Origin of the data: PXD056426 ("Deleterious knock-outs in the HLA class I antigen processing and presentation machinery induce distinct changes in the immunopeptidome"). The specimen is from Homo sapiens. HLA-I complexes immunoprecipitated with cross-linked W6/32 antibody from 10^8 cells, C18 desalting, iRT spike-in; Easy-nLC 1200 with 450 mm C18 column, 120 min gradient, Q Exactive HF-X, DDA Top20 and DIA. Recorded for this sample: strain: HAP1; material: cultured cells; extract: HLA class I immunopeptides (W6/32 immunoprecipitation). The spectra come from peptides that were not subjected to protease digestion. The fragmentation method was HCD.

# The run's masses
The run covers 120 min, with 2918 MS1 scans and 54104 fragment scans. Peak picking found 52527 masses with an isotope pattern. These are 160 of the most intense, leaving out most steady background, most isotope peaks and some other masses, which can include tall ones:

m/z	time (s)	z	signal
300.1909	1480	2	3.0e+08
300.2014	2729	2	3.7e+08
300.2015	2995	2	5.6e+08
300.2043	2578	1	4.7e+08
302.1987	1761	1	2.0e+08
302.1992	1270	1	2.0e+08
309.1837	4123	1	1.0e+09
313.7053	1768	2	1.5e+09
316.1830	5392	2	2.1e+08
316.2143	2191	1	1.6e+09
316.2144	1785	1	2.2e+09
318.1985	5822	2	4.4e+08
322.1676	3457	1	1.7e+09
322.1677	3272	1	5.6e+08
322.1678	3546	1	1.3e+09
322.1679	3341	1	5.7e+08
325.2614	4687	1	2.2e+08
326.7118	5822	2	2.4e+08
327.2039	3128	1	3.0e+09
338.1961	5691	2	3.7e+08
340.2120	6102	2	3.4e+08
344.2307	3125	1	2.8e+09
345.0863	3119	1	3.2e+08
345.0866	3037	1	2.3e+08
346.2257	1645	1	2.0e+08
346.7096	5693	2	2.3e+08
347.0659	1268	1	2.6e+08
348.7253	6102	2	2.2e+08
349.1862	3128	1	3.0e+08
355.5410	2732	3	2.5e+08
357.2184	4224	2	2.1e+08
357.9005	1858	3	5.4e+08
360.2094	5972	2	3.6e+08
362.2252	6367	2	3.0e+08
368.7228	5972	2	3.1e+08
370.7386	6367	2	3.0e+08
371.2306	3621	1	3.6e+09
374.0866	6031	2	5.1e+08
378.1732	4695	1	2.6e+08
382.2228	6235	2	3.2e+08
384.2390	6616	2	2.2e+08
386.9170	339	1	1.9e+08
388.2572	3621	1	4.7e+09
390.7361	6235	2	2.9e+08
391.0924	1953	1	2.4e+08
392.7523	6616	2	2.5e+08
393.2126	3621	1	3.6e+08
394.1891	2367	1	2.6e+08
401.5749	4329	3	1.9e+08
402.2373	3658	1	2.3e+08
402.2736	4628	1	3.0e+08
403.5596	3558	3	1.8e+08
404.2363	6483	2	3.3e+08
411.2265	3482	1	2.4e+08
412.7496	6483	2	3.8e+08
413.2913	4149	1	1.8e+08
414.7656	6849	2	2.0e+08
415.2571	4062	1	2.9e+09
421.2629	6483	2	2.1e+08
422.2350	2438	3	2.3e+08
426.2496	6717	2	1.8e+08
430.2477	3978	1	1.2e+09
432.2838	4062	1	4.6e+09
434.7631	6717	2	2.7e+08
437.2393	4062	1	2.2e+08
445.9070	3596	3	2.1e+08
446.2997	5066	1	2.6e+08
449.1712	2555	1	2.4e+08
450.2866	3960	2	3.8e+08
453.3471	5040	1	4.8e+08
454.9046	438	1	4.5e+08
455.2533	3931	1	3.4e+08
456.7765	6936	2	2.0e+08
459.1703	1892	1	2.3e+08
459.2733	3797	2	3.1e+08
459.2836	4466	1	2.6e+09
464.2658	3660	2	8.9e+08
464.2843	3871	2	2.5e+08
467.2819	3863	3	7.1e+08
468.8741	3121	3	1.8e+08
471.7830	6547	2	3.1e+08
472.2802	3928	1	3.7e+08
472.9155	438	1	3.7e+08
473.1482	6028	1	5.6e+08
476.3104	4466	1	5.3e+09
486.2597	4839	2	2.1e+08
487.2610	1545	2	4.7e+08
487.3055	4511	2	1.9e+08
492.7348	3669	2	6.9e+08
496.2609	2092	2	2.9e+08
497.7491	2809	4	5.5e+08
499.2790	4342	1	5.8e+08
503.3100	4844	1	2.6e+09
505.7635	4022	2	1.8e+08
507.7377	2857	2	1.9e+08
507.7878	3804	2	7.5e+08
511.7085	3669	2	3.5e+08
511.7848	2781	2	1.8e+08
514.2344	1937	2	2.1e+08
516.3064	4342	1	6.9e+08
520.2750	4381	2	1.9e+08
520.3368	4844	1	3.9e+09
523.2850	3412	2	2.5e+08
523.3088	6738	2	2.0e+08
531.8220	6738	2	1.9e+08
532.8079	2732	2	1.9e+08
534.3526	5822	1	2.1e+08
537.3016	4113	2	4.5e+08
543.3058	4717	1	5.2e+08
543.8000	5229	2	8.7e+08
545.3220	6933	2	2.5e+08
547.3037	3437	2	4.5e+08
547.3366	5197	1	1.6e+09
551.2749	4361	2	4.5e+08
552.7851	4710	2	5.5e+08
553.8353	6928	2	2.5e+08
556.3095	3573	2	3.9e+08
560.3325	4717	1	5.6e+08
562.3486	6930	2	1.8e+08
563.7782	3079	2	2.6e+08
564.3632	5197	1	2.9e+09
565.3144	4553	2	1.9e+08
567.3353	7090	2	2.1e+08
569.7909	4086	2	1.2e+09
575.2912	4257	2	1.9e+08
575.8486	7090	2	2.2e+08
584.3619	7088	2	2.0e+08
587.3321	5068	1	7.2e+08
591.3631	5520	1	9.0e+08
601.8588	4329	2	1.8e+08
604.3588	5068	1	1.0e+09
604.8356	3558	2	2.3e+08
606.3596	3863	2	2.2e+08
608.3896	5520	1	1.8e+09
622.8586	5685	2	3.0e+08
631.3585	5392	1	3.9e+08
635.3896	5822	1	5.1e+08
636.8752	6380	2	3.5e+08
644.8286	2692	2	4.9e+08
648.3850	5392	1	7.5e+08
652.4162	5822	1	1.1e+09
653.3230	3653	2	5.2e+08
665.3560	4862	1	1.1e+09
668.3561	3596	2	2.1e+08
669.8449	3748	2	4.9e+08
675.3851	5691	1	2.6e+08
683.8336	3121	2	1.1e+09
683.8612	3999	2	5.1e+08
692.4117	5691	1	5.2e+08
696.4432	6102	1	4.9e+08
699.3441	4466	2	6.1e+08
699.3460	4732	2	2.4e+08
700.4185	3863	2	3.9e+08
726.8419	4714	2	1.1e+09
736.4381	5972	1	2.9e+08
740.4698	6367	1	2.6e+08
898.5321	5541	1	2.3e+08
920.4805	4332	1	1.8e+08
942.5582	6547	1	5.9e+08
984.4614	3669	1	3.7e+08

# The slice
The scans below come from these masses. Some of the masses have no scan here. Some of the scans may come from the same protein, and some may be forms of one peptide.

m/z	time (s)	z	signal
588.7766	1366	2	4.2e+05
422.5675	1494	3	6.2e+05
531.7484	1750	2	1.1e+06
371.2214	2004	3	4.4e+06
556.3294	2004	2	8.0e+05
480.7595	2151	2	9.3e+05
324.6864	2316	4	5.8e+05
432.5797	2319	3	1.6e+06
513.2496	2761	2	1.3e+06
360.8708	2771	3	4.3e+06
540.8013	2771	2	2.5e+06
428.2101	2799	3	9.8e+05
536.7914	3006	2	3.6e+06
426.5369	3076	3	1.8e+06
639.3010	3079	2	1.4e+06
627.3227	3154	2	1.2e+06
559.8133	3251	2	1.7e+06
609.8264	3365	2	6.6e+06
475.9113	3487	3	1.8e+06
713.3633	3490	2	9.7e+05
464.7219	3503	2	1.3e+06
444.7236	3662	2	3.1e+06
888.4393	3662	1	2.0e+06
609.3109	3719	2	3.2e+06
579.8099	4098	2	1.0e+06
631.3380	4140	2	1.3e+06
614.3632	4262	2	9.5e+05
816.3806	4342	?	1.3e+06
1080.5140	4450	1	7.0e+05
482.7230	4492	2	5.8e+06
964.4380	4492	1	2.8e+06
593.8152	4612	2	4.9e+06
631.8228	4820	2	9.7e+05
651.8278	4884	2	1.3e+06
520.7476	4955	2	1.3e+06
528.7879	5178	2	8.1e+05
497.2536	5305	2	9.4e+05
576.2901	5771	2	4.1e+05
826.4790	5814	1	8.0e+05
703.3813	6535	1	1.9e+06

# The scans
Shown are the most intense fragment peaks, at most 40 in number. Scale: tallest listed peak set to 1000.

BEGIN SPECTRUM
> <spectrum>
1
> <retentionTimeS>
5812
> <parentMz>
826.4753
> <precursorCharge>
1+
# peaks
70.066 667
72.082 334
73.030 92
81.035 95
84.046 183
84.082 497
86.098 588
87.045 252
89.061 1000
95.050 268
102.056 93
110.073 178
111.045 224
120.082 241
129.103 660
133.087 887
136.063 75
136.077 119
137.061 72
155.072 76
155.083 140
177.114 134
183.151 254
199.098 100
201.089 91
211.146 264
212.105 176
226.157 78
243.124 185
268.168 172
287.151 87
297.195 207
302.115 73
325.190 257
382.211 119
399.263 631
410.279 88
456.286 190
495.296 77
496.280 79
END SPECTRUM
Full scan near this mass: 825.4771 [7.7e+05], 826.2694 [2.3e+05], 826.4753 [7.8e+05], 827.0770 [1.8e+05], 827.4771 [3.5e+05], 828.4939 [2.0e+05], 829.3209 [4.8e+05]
Putative peptide: AELGGPLGL, probability 90%
Source protein: Forkhead box protein O6 (FOXO6, A8MYZ6)
Assigned peaks: {"P immonium": 70.066, "E-H2O immonium": 84.046, "L/I immonium": 86.098, "E immonium": 102.056, "b_2": 201.089, "int(GGP)": 212.105, "int(GPL)": 268.168, "int(LGGP)": 325.190, "y_4": 399.263, "y_5": 456.286}

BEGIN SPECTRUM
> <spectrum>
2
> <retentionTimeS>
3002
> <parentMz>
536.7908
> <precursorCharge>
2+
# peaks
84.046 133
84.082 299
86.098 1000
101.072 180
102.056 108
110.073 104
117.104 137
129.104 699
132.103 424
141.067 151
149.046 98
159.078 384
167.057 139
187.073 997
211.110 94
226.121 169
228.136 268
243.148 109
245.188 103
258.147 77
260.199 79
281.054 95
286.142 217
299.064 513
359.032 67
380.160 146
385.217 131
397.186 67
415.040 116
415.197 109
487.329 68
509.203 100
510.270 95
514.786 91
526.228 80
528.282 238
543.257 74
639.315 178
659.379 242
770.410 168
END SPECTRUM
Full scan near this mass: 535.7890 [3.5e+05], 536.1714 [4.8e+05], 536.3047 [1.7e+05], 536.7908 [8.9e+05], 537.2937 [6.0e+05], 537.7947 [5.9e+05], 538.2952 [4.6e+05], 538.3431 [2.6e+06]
Putative peptide: GEVQGDNKLL, probability 99%
Source protein: Coiled-coil domain-containing protein 149 (CCDC149, Q6ZUS6)
Assigned peaks: {"E-H2O immonium": 84.046, "K-NH3 immonium": 84.082, "L/I immonium": 86.098, "Q immonium": 101.072, "E immonium": 102.056, "y_1": 132.103, "a_2": 159.078, "b_2": 187.073, "int(VQ)": 228.136, "int(NK)": 243.148, "y_2": 245.188, "a_3": 258.147, "b_3": 286.142, "y_7-H2O^2+": 385.217, "int(GDNK)": 415.197, "y_4": 487.329, "parent-NH3^2+": 528.282, "y_6": 659.379, "y_7-NH3": 770.410}

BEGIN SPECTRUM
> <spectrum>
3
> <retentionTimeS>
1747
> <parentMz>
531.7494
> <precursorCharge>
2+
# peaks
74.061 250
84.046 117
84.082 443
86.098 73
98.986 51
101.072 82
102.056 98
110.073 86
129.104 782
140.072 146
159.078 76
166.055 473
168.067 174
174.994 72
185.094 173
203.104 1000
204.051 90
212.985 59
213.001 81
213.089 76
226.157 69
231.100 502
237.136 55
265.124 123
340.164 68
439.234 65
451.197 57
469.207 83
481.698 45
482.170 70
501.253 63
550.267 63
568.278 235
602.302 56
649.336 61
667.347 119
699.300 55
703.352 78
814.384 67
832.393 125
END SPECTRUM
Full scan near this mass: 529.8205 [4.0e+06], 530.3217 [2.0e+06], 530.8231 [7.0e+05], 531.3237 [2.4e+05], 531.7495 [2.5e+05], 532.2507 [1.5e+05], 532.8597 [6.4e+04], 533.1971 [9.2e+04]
Putative peptide: TEETTHVVM[Oxidation], probability 99%
Source protein: Breast cancer type 1 susceptibility protein (BRCA1, P38398)
Assigned peaks: {"a_1": 74.061, "E-H2O immonium": 84.046, "E immonium": 102.056, "H immonium": 110.073, "y_1": 166.055, "a_2": 203.104, "b_2-H2O": 213.089, "b_2": 231.100, "int(HV)": 237.136, "y_2": 265.124, "int(TTH)": 340.164, "int(TTHV)": 439.234, "int(ETTH)": 469.207, "y_4": 501.253, "y_5": 602.302, "b_6": 699.300, "y_6": 703.352, "y_7-H2O": 814.384, "y_7": 832.393}

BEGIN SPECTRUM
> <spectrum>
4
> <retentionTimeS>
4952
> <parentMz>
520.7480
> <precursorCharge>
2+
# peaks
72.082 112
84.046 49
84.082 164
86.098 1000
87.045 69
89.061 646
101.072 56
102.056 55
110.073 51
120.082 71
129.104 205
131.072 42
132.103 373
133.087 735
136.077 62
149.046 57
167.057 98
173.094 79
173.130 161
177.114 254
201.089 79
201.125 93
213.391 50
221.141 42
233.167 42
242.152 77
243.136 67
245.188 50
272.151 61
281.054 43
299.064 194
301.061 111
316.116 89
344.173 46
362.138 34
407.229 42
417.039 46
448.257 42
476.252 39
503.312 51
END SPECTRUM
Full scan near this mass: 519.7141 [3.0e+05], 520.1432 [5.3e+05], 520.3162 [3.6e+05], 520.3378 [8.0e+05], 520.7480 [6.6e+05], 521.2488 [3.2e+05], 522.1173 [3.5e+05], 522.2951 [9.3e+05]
Putative peptide: AEDYTESLL, probability 99%
Source protein: Protein regulator of cytokinesis 1 (PRC1, O43663)
Assigned peaks: {"E-H2O immonium": 84.046, "L/I immonium": 86.098, "E immonium": 102.056, "y_1": 132.103, "Y immonium": 136.077, "a_2": 173.094, "b_2": 201.089, "y_2": 245.188, "b_3": 316.116}

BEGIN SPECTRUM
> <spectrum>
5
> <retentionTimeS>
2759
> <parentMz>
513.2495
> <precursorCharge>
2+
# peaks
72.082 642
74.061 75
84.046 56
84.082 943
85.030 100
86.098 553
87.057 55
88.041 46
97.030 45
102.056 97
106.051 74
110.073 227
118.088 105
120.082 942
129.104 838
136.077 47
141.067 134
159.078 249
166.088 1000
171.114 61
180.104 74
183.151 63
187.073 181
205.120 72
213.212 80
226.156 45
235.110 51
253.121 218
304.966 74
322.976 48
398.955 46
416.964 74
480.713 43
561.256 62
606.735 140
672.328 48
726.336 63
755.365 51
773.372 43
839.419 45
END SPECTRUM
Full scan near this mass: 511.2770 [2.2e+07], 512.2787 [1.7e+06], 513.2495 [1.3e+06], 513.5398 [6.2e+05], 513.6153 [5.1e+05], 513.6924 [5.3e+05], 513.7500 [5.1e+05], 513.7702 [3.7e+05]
Putative peptide: GEIKEDTSF, probability 99%
Source protein: Breast cancer type 1 susceptibility protein (BRCA1, P38398)
Assigned peaks: {"T immonium": 74.061, "E-H2O immonium": 84.046, "K-NH3 immonium": 84.082, "L/I immonium": 86.098, "D immonium": 88.041, "E immonium": 102.056, "F immonium": 120.082, "a_2": 159.078, "y_1": 166.088, "b_2": 187.073, "y_2-H2O": 235.110, "y_2": 253.121, "b_6": 672.328, "y_6": 726.336, "b_7-H2O": 755.365, "b_7": 773.372, "y_7": 839.419}

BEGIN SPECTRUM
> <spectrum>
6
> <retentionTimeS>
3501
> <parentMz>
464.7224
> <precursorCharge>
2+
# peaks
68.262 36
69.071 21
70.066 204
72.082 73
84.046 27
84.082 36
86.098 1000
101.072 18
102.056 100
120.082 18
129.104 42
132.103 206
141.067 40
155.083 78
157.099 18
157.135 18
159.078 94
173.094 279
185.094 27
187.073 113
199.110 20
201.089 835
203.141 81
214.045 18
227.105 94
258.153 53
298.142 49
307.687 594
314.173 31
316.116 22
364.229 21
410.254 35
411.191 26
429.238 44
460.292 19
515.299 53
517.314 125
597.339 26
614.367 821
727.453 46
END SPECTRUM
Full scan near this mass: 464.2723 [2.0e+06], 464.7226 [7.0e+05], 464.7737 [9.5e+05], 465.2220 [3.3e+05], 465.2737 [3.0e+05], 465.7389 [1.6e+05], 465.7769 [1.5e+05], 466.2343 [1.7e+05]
Putative peptide: GEEPSPEAL, probability 99%
Source protein: Serine/threonine-protein kinase SIK3 (SIK3, Q9Y2K2)
Assigned peaks: {"P immonium": 70.066, "E-H2O immonium": 84.046, "L/I immonium": 86.098, "E immonium": 102.056, "y_1": 132.103, "a_2": 159.078, "b_2": 187.073, "y_2": 203.141, "int(PEA)": 298.142, "y_3-H2O": 314.173, "b_3": 316.116, "int(EPSP)": 411.191, "y_4": 429.238}

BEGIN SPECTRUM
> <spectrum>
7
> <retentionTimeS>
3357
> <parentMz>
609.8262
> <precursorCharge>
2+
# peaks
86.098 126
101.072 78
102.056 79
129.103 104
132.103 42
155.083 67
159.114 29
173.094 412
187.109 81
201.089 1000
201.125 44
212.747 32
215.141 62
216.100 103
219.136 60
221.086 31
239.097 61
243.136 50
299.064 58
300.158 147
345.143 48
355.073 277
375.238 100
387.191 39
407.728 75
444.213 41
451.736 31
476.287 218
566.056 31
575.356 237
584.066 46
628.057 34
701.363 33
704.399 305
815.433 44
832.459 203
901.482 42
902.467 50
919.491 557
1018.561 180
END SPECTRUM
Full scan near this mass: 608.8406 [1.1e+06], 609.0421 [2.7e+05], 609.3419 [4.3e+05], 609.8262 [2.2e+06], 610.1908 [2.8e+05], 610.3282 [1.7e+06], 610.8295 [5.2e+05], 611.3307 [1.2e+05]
Putative peptide: AEVSQEVTRSL, probability 99%
Source protein: Syntaxin-binding protein 1 (STXBP1, P61764)
Assigned peaks: {"L/I immonium": 86.098, "Q immonium": 101.072, "E immonium": 102.056, "y_1": 132.103, "int(VS-CO)": 159.114, "a_2": 173.094, "int(VS)": 187.109, "b_2": 201.089, "y_2-H2O": 201.125, "int(SQ)": 216.100, "y_2": 219.136, "b_3": 300.158, "int(SQE)": 345.143, "y_3": 375.238, "b_4": 387.191, "y_7-H2O^2+": 407.728, "int(EVSQ)": 444.213, "y_8-NH3^2+": 451.736, "y_4": 476.287, "y_5": 575.356, "y_6": 704.399, "y_7-NH3": 815.433, "y_7": 832.459, "y_8-H2O": 901.482, "y_8-NH3": 902.467, "y_8": 919.491, "y_9": 1018.561}

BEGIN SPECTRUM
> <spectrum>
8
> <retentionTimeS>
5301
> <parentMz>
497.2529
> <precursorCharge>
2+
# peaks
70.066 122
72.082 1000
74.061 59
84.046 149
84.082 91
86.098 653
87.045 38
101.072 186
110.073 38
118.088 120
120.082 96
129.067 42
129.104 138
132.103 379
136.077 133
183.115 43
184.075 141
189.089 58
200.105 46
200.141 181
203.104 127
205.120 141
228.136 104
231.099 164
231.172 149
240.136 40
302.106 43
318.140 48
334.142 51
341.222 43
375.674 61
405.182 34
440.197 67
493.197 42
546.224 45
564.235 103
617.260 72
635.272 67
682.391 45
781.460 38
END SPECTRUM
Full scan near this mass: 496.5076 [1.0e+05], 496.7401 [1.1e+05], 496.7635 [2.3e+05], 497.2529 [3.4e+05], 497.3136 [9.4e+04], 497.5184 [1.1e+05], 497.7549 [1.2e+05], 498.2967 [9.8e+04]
Putative peptide: TEFDAAQVL, probability 99%
Source protein: Transforming growth factor-beta receptor-associated protein 1 (TGFBRAP1, Q8WUH2)
Assigned peaks: {"V immonium": 72.082, "a_1": 74.061, "E-H2O immonium": 84.046, "L/I immonium": 86.098, "Q immonium": 101.072, "F immonium": 120.082, "y_1": 132.103, "int(AQ)": 200.105, "int(QV-CO)": 200.141, "a_2": 203.104, "int(QV)": 228.136, "b_2": 231.099, "y_2": 231.172, "int(FDA)": 334.142, "y_3-H2O": 341.222, "int(FDAA)": 405.182, "b_4": 493.197, "b_5-H2O": 546.224, "b_5": 564.235, "b_6-H2O": 617.260, "b_6": 635.272}

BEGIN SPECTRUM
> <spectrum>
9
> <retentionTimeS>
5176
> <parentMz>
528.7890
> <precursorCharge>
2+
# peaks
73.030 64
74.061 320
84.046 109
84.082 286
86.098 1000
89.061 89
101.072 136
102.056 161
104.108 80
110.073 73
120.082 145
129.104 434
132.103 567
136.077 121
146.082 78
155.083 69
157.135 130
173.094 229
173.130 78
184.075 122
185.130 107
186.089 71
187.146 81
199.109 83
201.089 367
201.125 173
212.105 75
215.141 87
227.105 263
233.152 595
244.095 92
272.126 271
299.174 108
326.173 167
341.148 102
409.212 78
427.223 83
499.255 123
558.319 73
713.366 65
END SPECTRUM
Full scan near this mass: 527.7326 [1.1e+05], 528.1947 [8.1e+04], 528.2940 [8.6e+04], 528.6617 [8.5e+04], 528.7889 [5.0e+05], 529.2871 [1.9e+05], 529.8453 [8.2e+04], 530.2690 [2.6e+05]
Putative peptide: AEALNPEVTL, probability 99%
Source protein: Syncoilin (SYNC, Q9H7C4)
Assigned peaks: {"T immonium": 74.061, "E-H2O immonium": 84.046, "L/I immonium": 86.098, "E immonium": 102.056, "y_1": 132.103, "int(AL-CO)": 157.135, "a_2": 173.094, "int(VT-CO)": 173.130, "int(AL)": 185.130, "int(PE-CO)": 199.109, "b_2": 201.089, "int(VT)": 201.125, "int(NP)": 212.105, "y_2-H2O": 215.141, "int(PE)": 227.105, "y_2": 233.152, "b_3": 272.126, "int(ALN)": 299.174, "int(PEV)": 326.173, "int(NPE)": 341.148, "int(PEVT)": 427.223, "b_5": 499.255, "y_5": 558.319}

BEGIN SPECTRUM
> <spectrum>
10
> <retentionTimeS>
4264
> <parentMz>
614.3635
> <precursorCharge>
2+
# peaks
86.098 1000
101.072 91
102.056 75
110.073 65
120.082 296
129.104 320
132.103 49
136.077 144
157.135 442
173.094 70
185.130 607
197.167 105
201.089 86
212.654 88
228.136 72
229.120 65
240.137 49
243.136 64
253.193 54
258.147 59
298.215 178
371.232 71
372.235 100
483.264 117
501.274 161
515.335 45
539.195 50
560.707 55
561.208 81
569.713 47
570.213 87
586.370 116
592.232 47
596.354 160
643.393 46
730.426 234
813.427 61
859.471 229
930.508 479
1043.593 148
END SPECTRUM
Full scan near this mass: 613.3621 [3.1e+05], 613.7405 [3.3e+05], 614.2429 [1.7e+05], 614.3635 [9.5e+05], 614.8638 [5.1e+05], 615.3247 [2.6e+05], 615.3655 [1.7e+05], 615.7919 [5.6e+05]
Putative peptide: ALIAESQRLQV, probability 99%
Source protein: Phosphorylase b kinase regulatory subunit beta (PHKB, Q93100)
Assigned peaks: {"L/I immonium": 86.098, "Q immonium": 101.072, "E immonium": 102.056, "a_2": 157.135, "int(AE-CO)": 173.094, "b_2": 185.130, "int(AE)": 201.089, "y_2-H2O": 228.136, "y_2-NH3": 229.120, "b_3": 298.215, "y_4": 515.335, "y_5": 643.393, "y_6": 730.426, "y_7": 859.471, "y_8": 930.508, "y_9": 1043.593}

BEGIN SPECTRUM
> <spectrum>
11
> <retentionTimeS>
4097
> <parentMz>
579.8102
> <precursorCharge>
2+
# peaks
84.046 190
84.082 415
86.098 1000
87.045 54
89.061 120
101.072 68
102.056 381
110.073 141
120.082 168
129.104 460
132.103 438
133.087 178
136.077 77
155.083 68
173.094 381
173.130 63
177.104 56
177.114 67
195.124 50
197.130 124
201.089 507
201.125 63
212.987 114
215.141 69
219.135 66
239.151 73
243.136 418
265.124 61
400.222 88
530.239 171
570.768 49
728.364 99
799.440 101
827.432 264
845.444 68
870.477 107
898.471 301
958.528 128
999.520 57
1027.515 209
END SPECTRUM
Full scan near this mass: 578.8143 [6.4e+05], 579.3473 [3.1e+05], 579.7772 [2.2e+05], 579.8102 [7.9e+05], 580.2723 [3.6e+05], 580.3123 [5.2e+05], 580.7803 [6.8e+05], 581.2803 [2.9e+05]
Putative peptide: AELEREVAEL, probability 99%
Source protein: Protein Hook homolog 2 (HOOK2, Q96ED9)
Assigned peaks: {"E-H2O immonium": 84.046, "L/I immonium": 86.098, "E immonium": 102.056, "y_1": 132.103, "a_2": 173.094, "b_2": 201.089, "y_2-H2O": 243.136, "b_6": 728.364, "a_7": 799.440, "b_7": 827.432, "y_7": 845.444, "a_8": 870.477, "b_8": 898.471, "y_8": 958.528, "a_9": 999.520, "b_9": 1027.515}

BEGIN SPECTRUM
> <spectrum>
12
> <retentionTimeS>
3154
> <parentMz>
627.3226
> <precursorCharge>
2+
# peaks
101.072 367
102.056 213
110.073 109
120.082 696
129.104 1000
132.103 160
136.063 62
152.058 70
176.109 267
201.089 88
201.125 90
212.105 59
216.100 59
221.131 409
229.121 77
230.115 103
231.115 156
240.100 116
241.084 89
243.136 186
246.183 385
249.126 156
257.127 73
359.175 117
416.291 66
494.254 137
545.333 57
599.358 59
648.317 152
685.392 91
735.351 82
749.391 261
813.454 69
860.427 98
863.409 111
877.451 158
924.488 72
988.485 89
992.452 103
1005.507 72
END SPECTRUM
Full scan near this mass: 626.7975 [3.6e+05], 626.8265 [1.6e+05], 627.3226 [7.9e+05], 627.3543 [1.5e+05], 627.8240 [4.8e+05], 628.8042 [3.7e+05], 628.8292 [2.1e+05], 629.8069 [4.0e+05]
Putative peptide: FTQQGM[Oxidation]EGIKV, probability 99%
Source protein: T-box transcription factor TBX5 (TBX5, Q99593)
Assigned peaks: {"Q immonium": 101.072, "E immonium": 102.056, "F immonium": 120.082, "int(TQ-H2O)": 212.105, "a_2": 221.131, "int(TQ)": 230.115, "b_2-H2O": 231.115, "y_2": 246.183, "b_2": 249.126, "int(QQ)": 257.127, "b_3-H2O": 359.175, "y_4": 416.291, "y_9-H2O^2+": 494.254, "y_5": 545.333, "y_7-CH4SO": 685.392, "y_7": 749.391, "y_8-CH4SO": 813.454, "y_8-NH3": 860.427, "y_8": 877.451, "y_9-NH3": 988.485, "y_9": 1005.507}

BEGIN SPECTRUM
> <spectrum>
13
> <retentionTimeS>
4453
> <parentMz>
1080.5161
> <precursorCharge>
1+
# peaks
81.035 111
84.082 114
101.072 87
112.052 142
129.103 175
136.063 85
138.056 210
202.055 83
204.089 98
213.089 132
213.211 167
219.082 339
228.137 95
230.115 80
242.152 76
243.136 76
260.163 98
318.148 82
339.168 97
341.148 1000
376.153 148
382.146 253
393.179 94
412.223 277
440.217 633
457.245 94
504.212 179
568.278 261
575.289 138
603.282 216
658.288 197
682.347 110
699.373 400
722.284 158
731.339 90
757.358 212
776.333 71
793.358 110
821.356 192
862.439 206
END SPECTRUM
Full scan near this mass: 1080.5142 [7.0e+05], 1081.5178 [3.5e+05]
Putative peptide: AM[Oxidation]YPDQVQL, probability 99%
Source protein: F-box only protein 21 (FBXO21, O94952)
Assigned peaks: {"Q immonium": 101.072, "b_2": 219.082, "y_2-H2O": 242.152, "y_2": 260.163, "b_3-CH4SO": 318.148, "int(PDQ)": 341.148, "int(YPD)": 376.153, "b_3": 382.146, "int(PDQV)": 440.217, "int(YPDQ)": 504.212, "int(PDQVQ)": 568.278, "b_6-CH4SO": 658.288, "y_6-NH3": 682.347, "y_6": 699.373, "b_6": 722.284, "b_7-CH4SO": 757.358, "a_7": 793.358, "b_7": 821.356, "y_7": 862.439}

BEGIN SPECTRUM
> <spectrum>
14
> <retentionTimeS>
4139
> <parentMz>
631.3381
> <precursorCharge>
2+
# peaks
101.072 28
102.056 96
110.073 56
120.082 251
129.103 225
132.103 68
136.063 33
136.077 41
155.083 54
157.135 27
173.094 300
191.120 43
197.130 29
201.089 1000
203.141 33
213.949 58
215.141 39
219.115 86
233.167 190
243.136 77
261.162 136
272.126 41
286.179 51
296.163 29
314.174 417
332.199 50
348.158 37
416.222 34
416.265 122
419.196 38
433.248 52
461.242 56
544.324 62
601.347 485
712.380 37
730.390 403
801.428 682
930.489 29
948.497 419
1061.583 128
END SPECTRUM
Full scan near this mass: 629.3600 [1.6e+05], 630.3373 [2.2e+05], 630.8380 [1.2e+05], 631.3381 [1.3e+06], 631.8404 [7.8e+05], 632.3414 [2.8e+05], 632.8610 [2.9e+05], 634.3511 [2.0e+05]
Putative peptide: AELFAEGQGRAL, probability 99%
Source protein: Piezo-type mechanosensitive ion channel component 1 (PIEZO1, Q92508)
Assigned peaks: {"Q immonium": 101.072, "E immonium": 102.056, "F immonium": 120.082, "y_1": 132.103, "a_2": 173.094, "int(FA-CO)": 191.120, "b_2": 201.089, "y_2": 203.141, "int(EL-CO)": 215.141, "int(FA)": 219.115, "int(LF-CO)": 233.167, "int(EL)": 243.136, "int(LF)": 261.162, "a_3": 286.179, "b_3-H2O": 296.163, "b_3": 314.174, "int(LFA)": 332.199, "int(FAE)": 348.158, "y_4": 416.265, "a_4": 433.248, "b_4": 461.242, "y_5": 544.324, "y_6": 601.347, "y_7-H2O": 712.380, "y_7": 730.390, "y_8": 801.428, "y_9-H2O": 930.489, "y_9": 948.497, "y_10": 1061.583}

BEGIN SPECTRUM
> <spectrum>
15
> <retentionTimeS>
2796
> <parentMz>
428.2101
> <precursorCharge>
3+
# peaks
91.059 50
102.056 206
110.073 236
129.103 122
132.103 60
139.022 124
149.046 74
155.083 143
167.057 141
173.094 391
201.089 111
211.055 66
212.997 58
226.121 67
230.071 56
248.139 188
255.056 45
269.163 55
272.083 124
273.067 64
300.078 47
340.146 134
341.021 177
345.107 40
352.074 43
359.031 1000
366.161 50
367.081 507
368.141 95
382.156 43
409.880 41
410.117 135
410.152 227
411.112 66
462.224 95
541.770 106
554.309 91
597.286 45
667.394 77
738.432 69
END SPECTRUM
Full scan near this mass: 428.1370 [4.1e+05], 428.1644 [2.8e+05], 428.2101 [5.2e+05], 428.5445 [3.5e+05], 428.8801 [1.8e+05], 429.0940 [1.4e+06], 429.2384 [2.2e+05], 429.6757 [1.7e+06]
Putative peptide: AEDDNAIREHL, probability 99%
Source protein: Nuclear pore complex protein Nup107 (NUP107, P57740)
Assigned peaks: {"E immonium": 102.056, "H immonium": 110.073, "y_1": 132.103, "a_2": 173.094, "b_2": 201.089, "y_2": 269.163, "int(DDN)": 345.107, "y_9^2+": 541.770, "y_4": 554.309, "y_10-H2O^2+": 597.286, "y_5": 667.394, "y_6": 738.432}

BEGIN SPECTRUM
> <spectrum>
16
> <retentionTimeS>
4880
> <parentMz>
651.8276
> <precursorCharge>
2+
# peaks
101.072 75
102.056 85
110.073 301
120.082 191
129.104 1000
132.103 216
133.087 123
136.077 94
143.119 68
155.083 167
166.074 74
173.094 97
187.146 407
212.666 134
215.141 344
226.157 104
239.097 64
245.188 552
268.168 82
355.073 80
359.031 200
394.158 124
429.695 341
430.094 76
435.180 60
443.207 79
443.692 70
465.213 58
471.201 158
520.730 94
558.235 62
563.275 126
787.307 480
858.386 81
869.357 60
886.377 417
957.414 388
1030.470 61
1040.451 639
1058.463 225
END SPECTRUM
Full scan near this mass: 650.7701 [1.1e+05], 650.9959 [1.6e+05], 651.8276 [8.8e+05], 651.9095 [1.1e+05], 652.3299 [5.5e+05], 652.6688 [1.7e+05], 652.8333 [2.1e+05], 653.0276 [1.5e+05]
Putative peptide: GEFHSNDVATLL, probability 99%
Source protein: Rho GTPase-activating protein 19 (ARHGAP19, Q14CB8)
Assigned peaks: {"E immonium": 102.056, "H immonium": 110.073, "F immonium": 120.082, "y_1": 132.103, "int(AT-H2O)": 155.083, "int(AT)": 173.094, "int(TL-CO)": 187.146, "int(TL)": 215.141, "y_2": 245.188, "b_7^2+": 394.158, "b_8-NH3^2+": 435.180, "a_4": 443.207, "b_8^2+": 443.692, "b_4": 471.201, "b_10-H2O^2+": 520.730, "b_5": 558.235, "b_7": 787.307, "a_8": 858.386, "b_8-NH3": 869.357, "b_8": 886.377, "b_9": 957.414, "a_10": 1030.470, "b_10-H2O": 1040.451, "b_10": 1058.463}

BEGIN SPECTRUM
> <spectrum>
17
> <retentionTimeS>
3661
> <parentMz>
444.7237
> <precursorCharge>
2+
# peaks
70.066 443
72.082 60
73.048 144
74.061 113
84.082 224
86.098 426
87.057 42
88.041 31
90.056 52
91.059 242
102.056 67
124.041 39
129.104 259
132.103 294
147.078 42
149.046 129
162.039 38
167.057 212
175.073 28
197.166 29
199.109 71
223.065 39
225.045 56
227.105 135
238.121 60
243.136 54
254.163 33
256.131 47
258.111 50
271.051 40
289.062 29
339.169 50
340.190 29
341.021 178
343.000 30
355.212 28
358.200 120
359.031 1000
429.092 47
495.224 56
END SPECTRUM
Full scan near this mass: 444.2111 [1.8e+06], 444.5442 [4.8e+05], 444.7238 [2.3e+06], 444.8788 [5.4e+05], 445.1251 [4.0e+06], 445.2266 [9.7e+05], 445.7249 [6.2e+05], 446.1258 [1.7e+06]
Putative peptide: SSTPSAPEL, probability 90%
Source protein: Phosphorylase b kinase regulatory subunit beta (PHKB, Q93100)
Assigned peaks: {"P immonium": 70.066, "T immonium": 74.061, "L/I immonium": 86.098, "E immonium": 102.056, "y_1": 132.103, "a_2": 147.078, "b_2": 175.073, "int(PSA-H2O)": 238.121, "y_2-H2O": 243.136, "int(PSA)": 256.131, "b_3-H2O": 258.111, "y_3-H2O": 340.190, "y_3": 358.200}

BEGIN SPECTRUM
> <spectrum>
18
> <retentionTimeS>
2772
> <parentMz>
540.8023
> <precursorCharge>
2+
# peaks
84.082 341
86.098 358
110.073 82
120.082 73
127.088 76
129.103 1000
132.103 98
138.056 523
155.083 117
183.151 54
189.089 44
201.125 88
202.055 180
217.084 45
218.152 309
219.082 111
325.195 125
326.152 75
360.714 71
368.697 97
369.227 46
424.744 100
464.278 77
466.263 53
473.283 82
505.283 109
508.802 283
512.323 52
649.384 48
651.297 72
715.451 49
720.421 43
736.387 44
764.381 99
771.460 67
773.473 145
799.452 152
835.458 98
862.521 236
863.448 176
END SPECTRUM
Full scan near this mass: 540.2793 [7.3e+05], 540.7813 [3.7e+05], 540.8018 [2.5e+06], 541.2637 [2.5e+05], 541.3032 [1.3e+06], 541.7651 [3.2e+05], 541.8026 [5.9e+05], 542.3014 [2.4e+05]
Putative peptide: AM[Oxidation]FERIVKA, probability 99%
Source protein: cAMP-dependent protein kinase type II-alpha regulatory subunit (PRKAR2A, P13861)
Assigned peaks: {"K-NH3 immonium": 84.082, "L/I immonium": 86.098, "F immonium": 120.082, "b_2-CH4SO": 155.083, "y_2-NH3": 201.125, "y_2": 218.152, "b_2": 219.082, "b_5^2+": 326.152, "y_8-CH4SO^2+": 473.283, "y_8^2+": 505.283, "parent-CH4SO^2+": 508.802, "b_5": 651.297, "y_6": 715.451, "a_6": 736.387, "b_6": 764.381, "b_7-CH4SO": 799.452, "a_7": 835.458, "y_7": 862.521, "b_7": 863.448}

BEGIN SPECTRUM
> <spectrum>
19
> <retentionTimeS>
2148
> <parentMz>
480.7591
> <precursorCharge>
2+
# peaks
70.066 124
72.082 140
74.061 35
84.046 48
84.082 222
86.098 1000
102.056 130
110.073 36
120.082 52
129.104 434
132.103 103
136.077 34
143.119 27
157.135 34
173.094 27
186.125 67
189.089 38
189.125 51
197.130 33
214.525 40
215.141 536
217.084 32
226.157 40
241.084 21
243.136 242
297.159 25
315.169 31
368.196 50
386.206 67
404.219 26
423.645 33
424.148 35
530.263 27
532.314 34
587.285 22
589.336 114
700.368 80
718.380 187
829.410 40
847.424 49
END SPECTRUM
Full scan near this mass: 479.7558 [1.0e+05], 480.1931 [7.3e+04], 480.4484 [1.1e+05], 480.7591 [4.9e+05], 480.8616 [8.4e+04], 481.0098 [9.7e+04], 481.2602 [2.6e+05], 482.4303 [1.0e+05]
Putative peptide: LEEGKAGSGL, probability 99%
Source protein: 26S proteasome regulatory subunit 8 (PSMC5, P62195)
Assigned peaks: {"E-H2O immonium": 84.046, "K-NH3 immonium": 84.082, "L/I immonium": 86.098, "E immonium": 102.056, "y_1": 132.103, "int(GK)": 186.125, "y_2": 189.125, "a_2": 215.141, "b_2": 243.136, "y_4-H2O": 315.169, "y_5-H2O": 386.206, "y_5": 404.219, "y_6": 532.314, "y_7": 589.336, "y_8-H2O": 700.368, "y_8": 718.380, "b_9": 829.410, "y_9": 847.424}

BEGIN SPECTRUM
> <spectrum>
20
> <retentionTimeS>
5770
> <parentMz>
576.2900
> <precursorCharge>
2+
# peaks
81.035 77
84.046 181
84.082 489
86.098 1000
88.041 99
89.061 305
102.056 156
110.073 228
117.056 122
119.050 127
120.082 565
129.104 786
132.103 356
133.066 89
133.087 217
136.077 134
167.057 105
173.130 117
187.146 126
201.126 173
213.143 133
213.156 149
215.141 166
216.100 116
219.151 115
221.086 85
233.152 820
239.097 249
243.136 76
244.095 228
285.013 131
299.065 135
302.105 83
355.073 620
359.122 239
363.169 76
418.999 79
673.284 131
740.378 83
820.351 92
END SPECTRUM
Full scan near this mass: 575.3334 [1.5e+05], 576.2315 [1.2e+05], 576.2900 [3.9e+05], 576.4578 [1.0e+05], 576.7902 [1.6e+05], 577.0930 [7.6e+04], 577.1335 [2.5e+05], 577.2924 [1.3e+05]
Putative peptide: NEDVSGAFVTL, probability 95%
Source protein: A-type voltage-gated potassium channel KCND2 (KCND2, Q9NZV8) (or a close relative)
Assigned peaks: {"E-H2O immonium": 84.046, "L/I immonium": 86.098, "D immonium": 88.041, "E immonium": 102.056, "F immonium": 120.082, "y_1": 132.103, "int(VT-CO)": 173.130, "int(VT)": 201.126, "y_2-H2O": 215.141, "a_2": 216.100, "y_2": 233.152, "b_2": 244.095, "b_3": 359.122, "int(SGAF)": 363.169, "b_7": 673.284, "b_8": 820.351}

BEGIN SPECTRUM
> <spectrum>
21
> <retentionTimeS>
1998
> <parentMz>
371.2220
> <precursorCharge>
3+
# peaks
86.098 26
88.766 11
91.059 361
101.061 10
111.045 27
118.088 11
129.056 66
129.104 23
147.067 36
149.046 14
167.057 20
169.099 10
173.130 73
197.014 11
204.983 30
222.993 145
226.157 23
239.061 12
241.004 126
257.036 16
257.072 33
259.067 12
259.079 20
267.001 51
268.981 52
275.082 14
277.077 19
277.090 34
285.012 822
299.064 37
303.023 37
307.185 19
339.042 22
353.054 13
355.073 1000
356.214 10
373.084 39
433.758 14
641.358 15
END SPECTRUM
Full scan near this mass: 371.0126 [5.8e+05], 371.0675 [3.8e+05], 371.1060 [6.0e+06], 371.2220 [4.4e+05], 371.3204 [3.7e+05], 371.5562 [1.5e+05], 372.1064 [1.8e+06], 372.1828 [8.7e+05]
Putative peptide: SLFRHPKQV, probability 90%
Source protein: tRNA-uridine aminocarboxypropyltransferase 2 (DTWD2, Q8NBA8)
Assigned peaks: {"L/I immonium": 86.098, "y_1": 118.088, "a_2": 173.130, "b_7^2+": 433.758, "b_5": 641.358}

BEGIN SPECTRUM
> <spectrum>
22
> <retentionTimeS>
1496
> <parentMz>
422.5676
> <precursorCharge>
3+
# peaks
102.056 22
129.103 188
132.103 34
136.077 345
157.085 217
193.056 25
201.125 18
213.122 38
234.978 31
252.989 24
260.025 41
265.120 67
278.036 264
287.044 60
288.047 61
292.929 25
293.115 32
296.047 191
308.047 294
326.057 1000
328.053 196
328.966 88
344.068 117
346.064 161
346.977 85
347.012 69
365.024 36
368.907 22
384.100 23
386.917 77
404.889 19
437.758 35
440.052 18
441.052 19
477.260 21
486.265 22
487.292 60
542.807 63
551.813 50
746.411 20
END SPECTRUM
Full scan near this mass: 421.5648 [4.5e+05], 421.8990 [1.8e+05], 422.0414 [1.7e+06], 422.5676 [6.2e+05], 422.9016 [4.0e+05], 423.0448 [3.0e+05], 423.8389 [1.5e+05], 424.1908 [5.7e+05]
Putative peptide: YEVKNKKDEL, probability 99%
Source protein: Structural maintenance of chromosomes protein 3 (SMC3, Q9UQE7)
Assigned peaks: {"E immonium": 102.056, "y_1": 132.103, "Y immonium": 136.077, "a_2": 265.120, "b_2": 293.115, "y_7^2+": 437.758, "y_4-H2O": 486.265, "y_8^2+": 487.292, "y_9-H2O^2+": 542.807, "y_9^2+": 551.813, "y_6": 746.411}

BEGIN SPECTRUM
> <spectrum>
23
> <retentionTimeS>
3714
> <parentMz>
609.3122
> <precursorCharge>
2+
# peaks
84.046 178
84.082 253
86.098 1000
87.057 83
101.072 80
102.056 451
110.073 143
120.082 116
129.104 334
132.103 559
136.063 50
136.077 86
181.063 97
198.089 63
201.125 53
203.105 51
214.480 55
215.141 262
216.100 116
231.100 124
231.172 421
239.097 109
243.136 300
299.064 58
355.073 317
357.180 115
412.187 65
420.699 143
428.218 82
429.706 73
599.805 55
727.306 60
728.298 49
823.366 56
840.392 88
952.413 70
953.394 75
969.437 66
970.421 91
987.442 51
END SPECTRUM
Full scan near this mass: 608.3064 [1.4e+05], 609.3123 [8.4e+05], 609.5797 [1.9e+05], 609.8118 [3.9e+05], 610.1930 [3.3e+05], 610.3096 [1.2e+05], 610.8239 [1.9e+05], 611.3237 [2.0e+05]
Putative peptide: LENANTNTEVL, probability 99%
Source protein: Charged multivesicular body protein 4b (CHMP4B, Q9H444) (or a close relative)
Assigned peaks: {"E-H2O immonium": 84.046, "L/I immonium": 86.098, "N immonium": 87.057, "E immonium": 102.056, "y_1": 132.103, "int(NT-H2O)": 198.089, "int(TE-CO)": 203.105, "a_2": 215.141, "int(NT)": 216.100, "int(TE)": 231.100, "y_2": 231.172, "b_2": 243.136, "b_3": 357.180, "b_4": 428.218, "b_8-H2O": 840.392, "b_9-H2O": 969.437, "b_9-NH3": 970.421, "b_9": 987.442}

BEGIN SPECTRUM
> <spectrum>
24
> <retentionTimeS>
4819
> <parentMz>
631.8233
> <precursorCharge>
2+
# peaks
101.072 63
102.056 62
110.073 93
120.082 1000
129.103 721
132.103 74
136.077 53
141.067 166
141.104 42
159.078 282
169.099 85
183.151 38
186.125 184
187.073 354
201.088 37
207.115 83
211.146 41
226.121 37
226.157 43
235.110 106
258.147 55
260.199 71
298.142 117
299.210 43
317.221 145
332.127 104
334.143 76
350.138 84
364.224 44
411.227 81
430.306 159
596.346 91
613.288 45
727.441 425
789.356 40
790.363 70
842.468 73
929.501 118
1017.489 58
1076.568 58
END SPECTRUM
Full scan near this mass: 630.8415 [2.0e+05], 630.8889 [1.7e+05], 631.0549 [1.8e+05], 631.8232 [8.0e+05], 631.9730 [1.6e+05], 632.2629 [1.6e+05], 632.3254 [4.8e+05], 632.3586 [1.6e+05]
Putative peptide: GEFSDPAELGKL, probability 99%
Source protein: Protein Hook homolog 2 (HOOK2, Q96ED9)
Assigned peaks: {"E immonium": 102.056, "F immonium": 120.082, "y_1": 132.103, "int(PA-CO)": 141.104, "a_2": 159.078, "int(PA)": 169.099, "int(GK)": 186.125, "b_2": 187.073, "int(AE)": 201.088, "int(FS-CO)": 207.115, "int(FS)": 235.110, "y_2": 260.199, "int(PAE)": 298.142, "y_3-H2O": 299.210, "y_3": 317.221, "int(FSD-H2O)": 332.127, "b_3": 334.143, "int(FSD)": 350.138, "y_7^2+": 364.224, "int(PAEL)": 411.227, "y_4": 430.306, "int(PAELGK)": 596.346, "y_7": 727.441, "y_8": 842.468, "y_9": 929.501, "y_10": 1076.568}

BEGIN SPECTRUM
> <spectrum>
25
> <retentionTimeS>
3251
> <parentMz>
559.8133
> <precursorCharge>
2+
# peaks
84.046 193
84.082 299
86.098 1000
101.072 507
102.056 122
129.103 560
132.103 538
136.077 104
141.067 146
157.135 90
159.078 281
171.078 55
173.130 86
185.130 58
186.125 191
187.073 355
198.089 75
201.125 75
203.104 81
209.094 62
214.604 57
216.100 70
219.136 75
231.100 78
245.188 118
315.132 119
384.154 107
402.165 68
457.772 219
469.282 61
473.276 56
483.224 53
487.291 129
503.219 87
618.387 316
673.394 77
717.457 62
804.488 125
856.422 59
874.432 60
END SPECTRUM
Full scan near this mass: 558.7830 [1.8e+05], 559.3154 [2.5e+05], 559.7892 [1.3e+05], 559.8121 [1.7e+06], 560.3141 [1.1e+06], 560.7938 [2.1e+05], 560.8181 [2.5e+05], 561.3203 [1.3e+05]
Putative peptide: GEQSVGKTSLI, probability 50%; else GEQSVGKTSII, probability 50%
Leucine and isoleucine cannot be told apart here.
Source protein: Ras-related protein Rab-6A (RAB6A, P20340) (or a close relative)
Assigned peaks (top candidate): {"E-H2O immonium": 84.046, "K-NH3 immonium": 84.082, "L/I immonium": 86.098, "Q immonium": 101.072, "E immonium": 102.056, "y_1": 132.103, "a_2": 159.078, "int(SL-CO)": 173.130, "int(GK)": 186.125, "b_2": 187.073, "int(QS-H2O)": 198.089, "int(SL)": 201.125, "int(QS)": 216.100, "y_2": 245.188, "b_3": 315.132, "b_4-H2O": 384.154, "b_4": 402.165, "y_9-H2O^2+": 457.772, "b_5-H2O": 483.224, "y_6": 618.387, "y_7": 717.457, "y_8": 804.488, "b_9-H2O": 856.422, "b_9": 874.432}

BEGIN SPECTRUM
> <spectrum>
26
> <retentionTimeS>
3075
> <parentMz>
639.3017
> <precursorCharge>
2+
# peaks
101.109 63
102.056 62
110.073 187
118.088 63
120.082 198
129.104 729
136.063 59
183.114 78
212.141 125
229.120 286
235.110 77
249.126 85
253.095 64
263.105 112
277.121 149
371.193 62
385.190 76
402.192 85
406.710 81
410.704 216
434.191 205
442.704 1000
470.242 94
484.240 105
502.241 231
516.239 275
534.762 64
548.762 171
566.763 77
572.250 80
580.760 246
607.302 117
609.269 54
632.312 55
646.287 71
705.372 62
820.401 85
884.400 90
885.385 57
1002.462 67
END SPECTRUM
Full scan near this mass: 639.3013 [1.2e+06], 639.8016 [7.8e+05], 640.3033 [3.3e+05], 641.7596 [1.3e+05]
Putative peptide: KM[Oxidation]LNEHDFEV, probability 99%
Source protein: Breast cancer type 1 susceptibility protein (BRCA1, P38398)
Assigned peaks: {"a_1": 101.109, "E immonium": 102.056, "H immonium": 110.073, "y_1": 118.088, "F immonium": 120.082, "b_2-CH4SO": 212.141, "y_2-H2O": 229.120, "int(DF-CO)": 235.110, "int(FE-CO)": 249.126, "int(HD)": 253.095, "int(DF)": 263.105, "int(FE)": 277.121, "b_6^2+": 385.190, "b_7-NH3^2+": 434.191, "b_7^2+": 442.704, "b_8^2+": 516.239, "b_9-NH3^2+": 572.250, "b_9^2+": 580.760, "parent-CH4SO^2+": 607.302, "b_5": 632.312, "y_5": 646.287, "b_6-CH4SO": 705.372, "b_7-CH4SO": 820.401, "b_7": 884.400, "y_8": 1002.462}

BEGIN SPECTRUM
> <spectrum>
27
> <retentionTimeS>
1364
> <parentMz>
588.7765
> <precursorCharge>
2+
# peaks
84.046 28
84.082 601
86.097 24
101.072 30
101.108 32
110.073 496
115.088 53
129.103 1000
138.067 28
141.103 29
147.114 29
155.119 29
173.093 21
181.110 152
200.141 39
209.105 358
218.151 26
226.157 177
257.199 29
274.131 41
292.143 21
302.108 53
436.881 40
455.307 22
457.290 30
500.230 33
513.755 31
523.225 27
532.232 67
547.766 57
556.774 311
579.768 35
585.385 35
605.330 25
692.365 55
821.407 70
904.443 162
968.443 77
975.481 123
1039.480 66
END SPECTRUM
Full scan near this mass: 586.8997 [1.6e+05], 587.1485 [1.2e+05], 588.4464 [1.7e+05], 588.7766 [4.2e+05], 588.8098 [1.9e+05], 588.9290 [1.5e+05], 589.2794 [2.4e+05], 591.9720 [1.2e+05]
Putative peptide: HAM[Oxidation]ESTRESL, probability 99%
Source protein: Structural maintenance of chromosomes protein 3 (SMC3, Q9UQE7)
Assigned peaks: {"E-H2O immonium": 84.046, "L/I immonium": 86.097, "H immonium": 110.073, "a_2": 181.110, "b_2": 209.105, "b_3-CH4SO": 292.143, "b_9^2+": 523.225, "parent-CH4SO^2+": 556.774, "parent-H2O^2+": 579.768, "y_5": 605.330, "y_6": 692.365, "y_7": 821.407, "y_8-CH4SO": 904.443, "y_8": 968.443, "y_9-CH4SO": 975.481, "y_9": 1039.480}

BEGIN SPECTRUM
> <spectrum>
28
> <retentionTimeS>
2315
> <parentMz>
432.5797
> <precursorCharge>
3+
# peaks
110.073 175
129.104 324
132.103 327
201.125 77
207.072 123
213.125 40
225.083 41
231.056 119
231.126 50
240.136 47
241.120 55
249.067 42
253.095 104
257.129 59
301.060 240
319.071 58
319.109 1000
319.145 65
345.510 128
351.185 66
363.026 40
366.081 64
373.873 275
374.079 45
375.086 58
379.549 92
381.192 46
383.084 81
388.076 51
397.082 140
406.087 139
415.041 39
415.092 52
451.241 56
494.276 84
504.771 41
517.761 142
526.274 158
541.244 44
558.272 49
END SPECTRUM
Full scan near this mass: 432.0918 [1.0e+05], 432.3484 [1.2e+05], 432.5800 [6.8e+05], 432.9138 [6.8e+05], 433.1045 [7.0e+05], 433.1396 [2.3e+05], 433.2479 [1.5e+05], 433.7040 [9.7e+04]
Putative peptide: KEYHIKHDIL, probability 90%
Source protein: Histone acetyltransferase KAT2B (KAT2B, Q92831)
Assigned peaks: {"H immonium": 110.073, "y_1": 132.103, "b_2-H2O": 240.136, "b_2-NH3": 241.120, "int(KHD)": 381.192, "int(IKHD)": 494.276, "b_8-NH3^2+": 517.761, "b_8^2+": 526.274, "b_4-NH3": 541.244, "b_4": 558.272}

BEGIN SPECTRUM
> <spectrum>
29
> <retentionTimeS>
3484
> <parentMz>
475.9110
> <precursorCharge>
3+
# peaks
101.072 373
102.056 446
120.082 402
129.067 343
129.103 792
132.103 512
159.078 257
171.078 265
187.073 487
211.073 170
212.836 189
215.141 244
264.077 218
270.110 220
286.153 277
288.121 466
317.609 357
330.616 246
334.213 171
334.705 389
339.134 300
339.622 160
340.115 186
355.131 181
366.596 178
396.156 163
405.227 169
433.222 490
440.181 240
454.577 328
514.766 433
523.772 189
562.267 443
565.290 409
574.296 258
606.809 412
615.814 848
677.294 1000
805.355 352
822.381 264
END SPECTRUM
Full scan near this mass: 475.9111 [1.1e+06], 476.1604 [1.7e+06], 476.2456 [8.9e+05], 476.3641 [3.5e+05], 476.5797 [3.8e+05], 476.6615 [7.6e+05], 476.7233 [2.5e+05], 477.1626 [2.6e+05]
Putative peptide: REFEDQKLTM[Oxidation]L, probability 99%
Source protein: tRNA N(3)-cytidine methyltransferase METTL6 (METTL6, Q8TCB7)
Assigned peaks: {"Q immonium": 101.072, "E immonium": 102.056, "F immonium": 120.082, "y_1": 132.103, "y_2-CH4SO": 215.141, "b_2": 286.153, "a_3": 405.227, "b_3": 433.222, "parent-CH4SO^3+": 454.577, "b_8-H2O^2+": 514.766, "b_8^2+": 523.772, "b_4": 562.267, "b_9-H2O^2+": 565.290, "b_9^2+": 574.296, "b_5": 677.294, "b_6": 805.355}

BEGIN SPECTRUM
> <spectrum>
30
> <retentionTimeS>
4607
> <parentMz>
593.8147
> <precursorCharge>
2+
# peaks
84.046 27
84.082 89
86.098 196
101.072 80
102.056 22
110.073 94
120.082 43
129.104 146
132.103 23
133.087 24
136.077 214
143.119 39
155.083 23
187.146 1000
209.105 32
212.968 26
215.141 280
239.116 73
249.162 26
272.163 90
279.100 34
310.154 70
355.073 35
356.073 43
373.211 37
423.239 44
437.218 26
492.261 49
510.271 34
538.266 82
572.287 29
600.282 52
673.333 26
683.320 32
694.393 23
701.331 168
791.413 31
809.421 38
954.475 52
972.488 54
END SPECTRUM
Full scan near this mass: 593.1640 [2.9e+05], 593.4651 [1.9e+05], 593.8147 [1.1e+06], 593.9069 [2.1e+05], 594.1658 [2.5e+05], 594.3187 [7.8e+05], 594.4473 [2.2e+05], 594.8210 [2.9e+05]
Putative peptide: TLYDIAHTPGV, probability 99%
Source protein: Malate dehydrogenase, mitochondrial (MDH2, P40926)
Assigned peaks: {"L/I immonium": 86.098, "H immonium": 110.073, "Y immonium": 136.077, "int(PG)": 155.083, "a_2": 187.146, "int(AH)": 209.105, "b_2": 215.141, "int(HT)": 239.116, "y_3": 272.163, "int(YD)": 279.100, "int(AHT)": 310.154, "y_4": 373.211, "int(IAHT)": 423.239, "int(DIAH)": 437.218, "y_5-H2O": 492.261, "y_5": 510.271, "y_7": 694.393, "y_8-H2O": 791.413, "y_8": 809.421, "y_9-H2O": 954.475, "y_9": 972.488}

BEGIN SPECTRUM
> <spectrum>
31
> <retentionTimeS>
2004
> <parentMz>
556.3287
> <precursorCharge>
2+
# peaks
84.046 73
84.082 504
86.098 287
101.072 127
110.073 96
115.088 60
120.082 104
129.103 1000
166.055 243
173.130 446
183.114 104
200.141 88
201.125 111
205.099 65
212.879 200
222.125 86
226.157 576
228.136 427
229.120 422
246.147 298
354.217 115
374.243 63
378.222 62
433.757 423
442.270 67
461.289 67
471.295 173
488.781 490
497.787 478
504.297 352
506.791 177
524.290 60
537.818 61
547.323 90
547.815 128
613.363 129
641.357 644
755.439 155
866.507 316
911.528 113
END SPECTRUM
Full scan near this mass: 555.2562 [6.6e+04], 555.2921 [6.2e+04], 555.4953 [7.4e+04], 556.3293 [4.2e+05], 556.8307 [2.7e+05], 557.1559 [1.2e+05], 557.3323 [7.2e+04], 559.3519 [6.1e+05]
Putative peptide: SLFRHPKQV, probability 99%
Source protein: tRNA-uridine aminocarboxypropyltransferase 2 (DTWD2, Q8NBA8)
Assigned peaks: {"Q-NH3 immonium": 84.046, "K-NH3 immonium": 84.082, "L/I immonium": 86.098, "Q immonium": 101.072, "H immonium": 110.073, "F immonium": 120.082, "a_2": 173.130, "b_2-H2O": 183.114, "b_2": 201.125, "int(PK)": 226.157, "y_2-H2O": 228.136, "y_2-NH3": 229.120, "y_2": 246.147, "int(PKQ)": 354.217, "y_3": 374.243, "b_7^2+": 433.757, "y_4": 471.295, "b_8-H2O^2+": 488.781, "b_8^2+": 497.787, "b_4": 504.297, "parent-H2O^2+": 547.323, "parent-NH3^2+": 547.815, "a_5": 613.363, "b_5": 641.357, "b_7": 866.507, "y_7": 911.528}

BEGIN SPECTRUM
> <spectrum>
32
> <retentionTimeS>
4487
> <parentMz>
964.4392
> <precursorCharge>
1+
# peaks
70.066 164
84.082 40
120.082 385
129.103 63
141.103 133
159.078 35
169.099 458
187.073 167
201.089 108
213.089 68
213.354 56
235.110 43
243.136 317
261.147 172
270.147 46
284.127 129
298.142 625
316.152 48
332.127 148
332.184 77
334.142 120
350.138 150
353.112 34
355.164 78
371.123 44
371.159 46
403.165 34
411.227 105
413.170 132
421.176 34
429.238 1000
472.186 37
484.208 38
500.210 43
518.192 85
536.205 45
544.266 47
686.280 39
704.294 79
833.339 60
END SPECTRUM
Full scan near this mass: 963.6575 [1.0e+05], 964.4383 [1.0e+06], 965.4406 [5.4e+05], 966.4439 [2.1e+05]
Relative to scan 24, the neutral mass is about 298.20 Da lighter. The peaks in common include that scan's b_2 and b_3. Moved by the same mass: scan 24's y_7 to 429.238 (y_4 here), y_8 to 544.266 (y_5 here).
Putative peptide: GEFSDPAEL, probability 99%
Source protein: Protein Hook homolog 2 (HOOK2, Q96ED9)
Assigned peaks: {"P immonium": 70.066, "F immonium": 120.082, "int(PA-CO)": 141.103, "a_2": 159.078, "int(PA)": 169.099, "b_2": 187.073, "int(AE)": 201.089, "int(DP)": 213.089, "int(FS)": 235.110, "y_2-H2O": 243.136, "y_2": 261.147, "int(DPA)": 284.127, "int(PAE)": 298.142, "int(FSD-H2O)": 332.127, "y_3": 332.184, "b_3": 334.142, "int(FSD)": 350.138, "int(SDPA)": 371.159, "b_4-H2O": 403.165, "y_4-H2O": 411.227, "int(DPAE)": 413.170, "b_4": 421.176, "y_4": 429.238, "b_5-H2O": 518.192, "b_5": 536.205, "y_5": 544.266, "b_7-H2O": 686.280, "b_7": 704.294, "b_8": 833.339}

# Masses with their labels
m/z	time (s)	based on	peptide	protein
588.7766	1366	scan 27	HAM[Oxidation]ESTRESL	SMC3
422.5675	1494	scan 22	YEVKNKKDEL	SMC3
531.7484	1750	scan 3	TEETTHVVM[Oxidation]	BRCA1
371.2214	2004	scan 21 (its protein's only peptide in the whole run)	SLFRHPKQV	DTWD2 (rests on one peptide)
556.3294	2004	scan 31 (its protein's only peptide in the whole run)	SLFRHPKQV	DTWD2 (rests on one peptide)
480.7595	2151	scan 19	LEEGKAGSGL	PSMC5
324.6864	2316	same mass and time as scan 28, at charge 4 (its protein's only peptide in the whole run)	KEYHIKHDIL	KAT2B (rests on one peptide)
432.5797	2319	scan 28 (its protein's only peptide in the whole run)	KEYHIKHDIL	KAT2B (rests on one peptide)
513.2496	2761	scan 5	GEIKEDTSF	BRCA1
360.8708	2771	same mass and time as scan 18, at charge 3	AM[Oxidation]FERIVKA	PRKAR2A
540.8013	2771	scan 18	AM[Oxidation]FERIVKA	PRKAR2A
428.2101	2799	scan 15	AEDDNAIREHL	NUP107
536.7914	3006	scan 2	GEVQGDNKLL	CCDC149
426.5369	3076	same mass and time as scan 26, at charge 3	KM[Oxidation]LNEHDFEV	BRCA1
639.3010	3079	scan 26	KM[Oxidation]LNEHDFEV	BRCA1
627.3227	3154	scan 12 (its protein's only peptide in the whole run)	FTQQGM[Oxidation]EGIKV	TBX5 (rests on one peptide)
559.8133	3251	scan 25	GEQSVGKTSLI (I or L uncertain)	RAB6A (or a close relative)
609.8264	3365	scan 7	AEVSQEVTRSL	STXBP1
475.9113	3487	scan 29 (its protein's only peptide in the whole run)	REFEDQKLTM[Oxidation]L	METTL6 (rests on one peptide)
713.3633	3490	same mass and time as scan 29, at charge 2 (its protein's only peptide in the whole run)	REFEDQKLTM[Oxidation]L	METTL6 (rests on one peptide)
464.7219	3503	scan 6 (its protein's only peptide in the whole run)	GEEPSPEAL	SIK3 (rests on one peptide)
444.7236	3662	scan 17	SSTPSAPEL	PHKB
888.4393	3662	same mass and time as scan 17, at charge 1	SSTPSAPEL	PHKB
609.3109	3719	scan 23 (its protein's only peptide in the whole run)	LENANTNTEVL	CHMP4B (or a close relative) (rests on one peptide)
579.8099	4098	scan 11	AELEREVAEL	HOOK2
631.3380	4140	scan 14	AELFAEGQGRAL	PIEZO1
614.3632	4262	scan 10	ALIAESQRLQV	PHKB
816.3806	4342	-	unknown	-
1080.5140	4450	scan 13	AM[Oxidation]YPDQVQL	FBXO21
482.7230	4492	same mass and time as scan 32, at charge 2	GEFSDPAEL	HOOK2
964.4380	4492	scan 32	GEFSDPAEL	HOOK2
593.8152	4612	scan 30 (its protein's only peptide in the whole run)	TLYDIAHTPGV	MDH2 (rests on one peptide)
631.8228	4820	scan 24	GEFSDPAELGKL	HOOK2
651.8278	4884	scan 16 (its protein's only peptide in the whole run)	GEFHSNDVATLL	ARHGAP19 (rests on one peptide)
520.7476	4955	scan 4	AEDYTESLL	PRC1
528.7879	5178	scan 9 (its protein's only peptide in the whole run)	AEALNPEVTL	SYNC (rests on one peptide)
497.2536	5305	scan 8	TEFDAAQVL	TGFBRAP1
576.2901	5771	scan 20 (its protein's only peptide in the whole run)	NEDVSGAFVTL	KCND2 (or a close relative) (rests on one peptide)
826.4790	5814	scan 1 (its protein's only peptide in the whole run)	AELGGPLGL	FOXO6 (rests on one peptide)
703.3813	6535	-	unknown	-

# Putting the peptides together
- Scans 3, 5 and 26: 3 peptides of Breast cancer type 1 susceptibility protein (BRCA1, P38398). These scans cover residues 1157-1165, 1681-1689 and 1727-1736 of its 1863 residues.
- Scans 10 and 17: 2 peptides of Phosphorylase b kinase regulatory subunit beta (PHKB, Q93100). These scans cover residues 498-508 and 700-708 of its 1093 residues.
- Scans 11, 24 and 32: 3 peptides of Protein Hook homolog 2 (HOOK2, Q96ED9). These scans cover residues 103-114 and 267-276 of its 719 residues.
- Scans 22 and 27: 2 peptides of Structural maintenance of chromosomes protein 3 (SMC3, Q9UQE7). These scans cover residues 456-465 and 768-777 of its 1217 residues.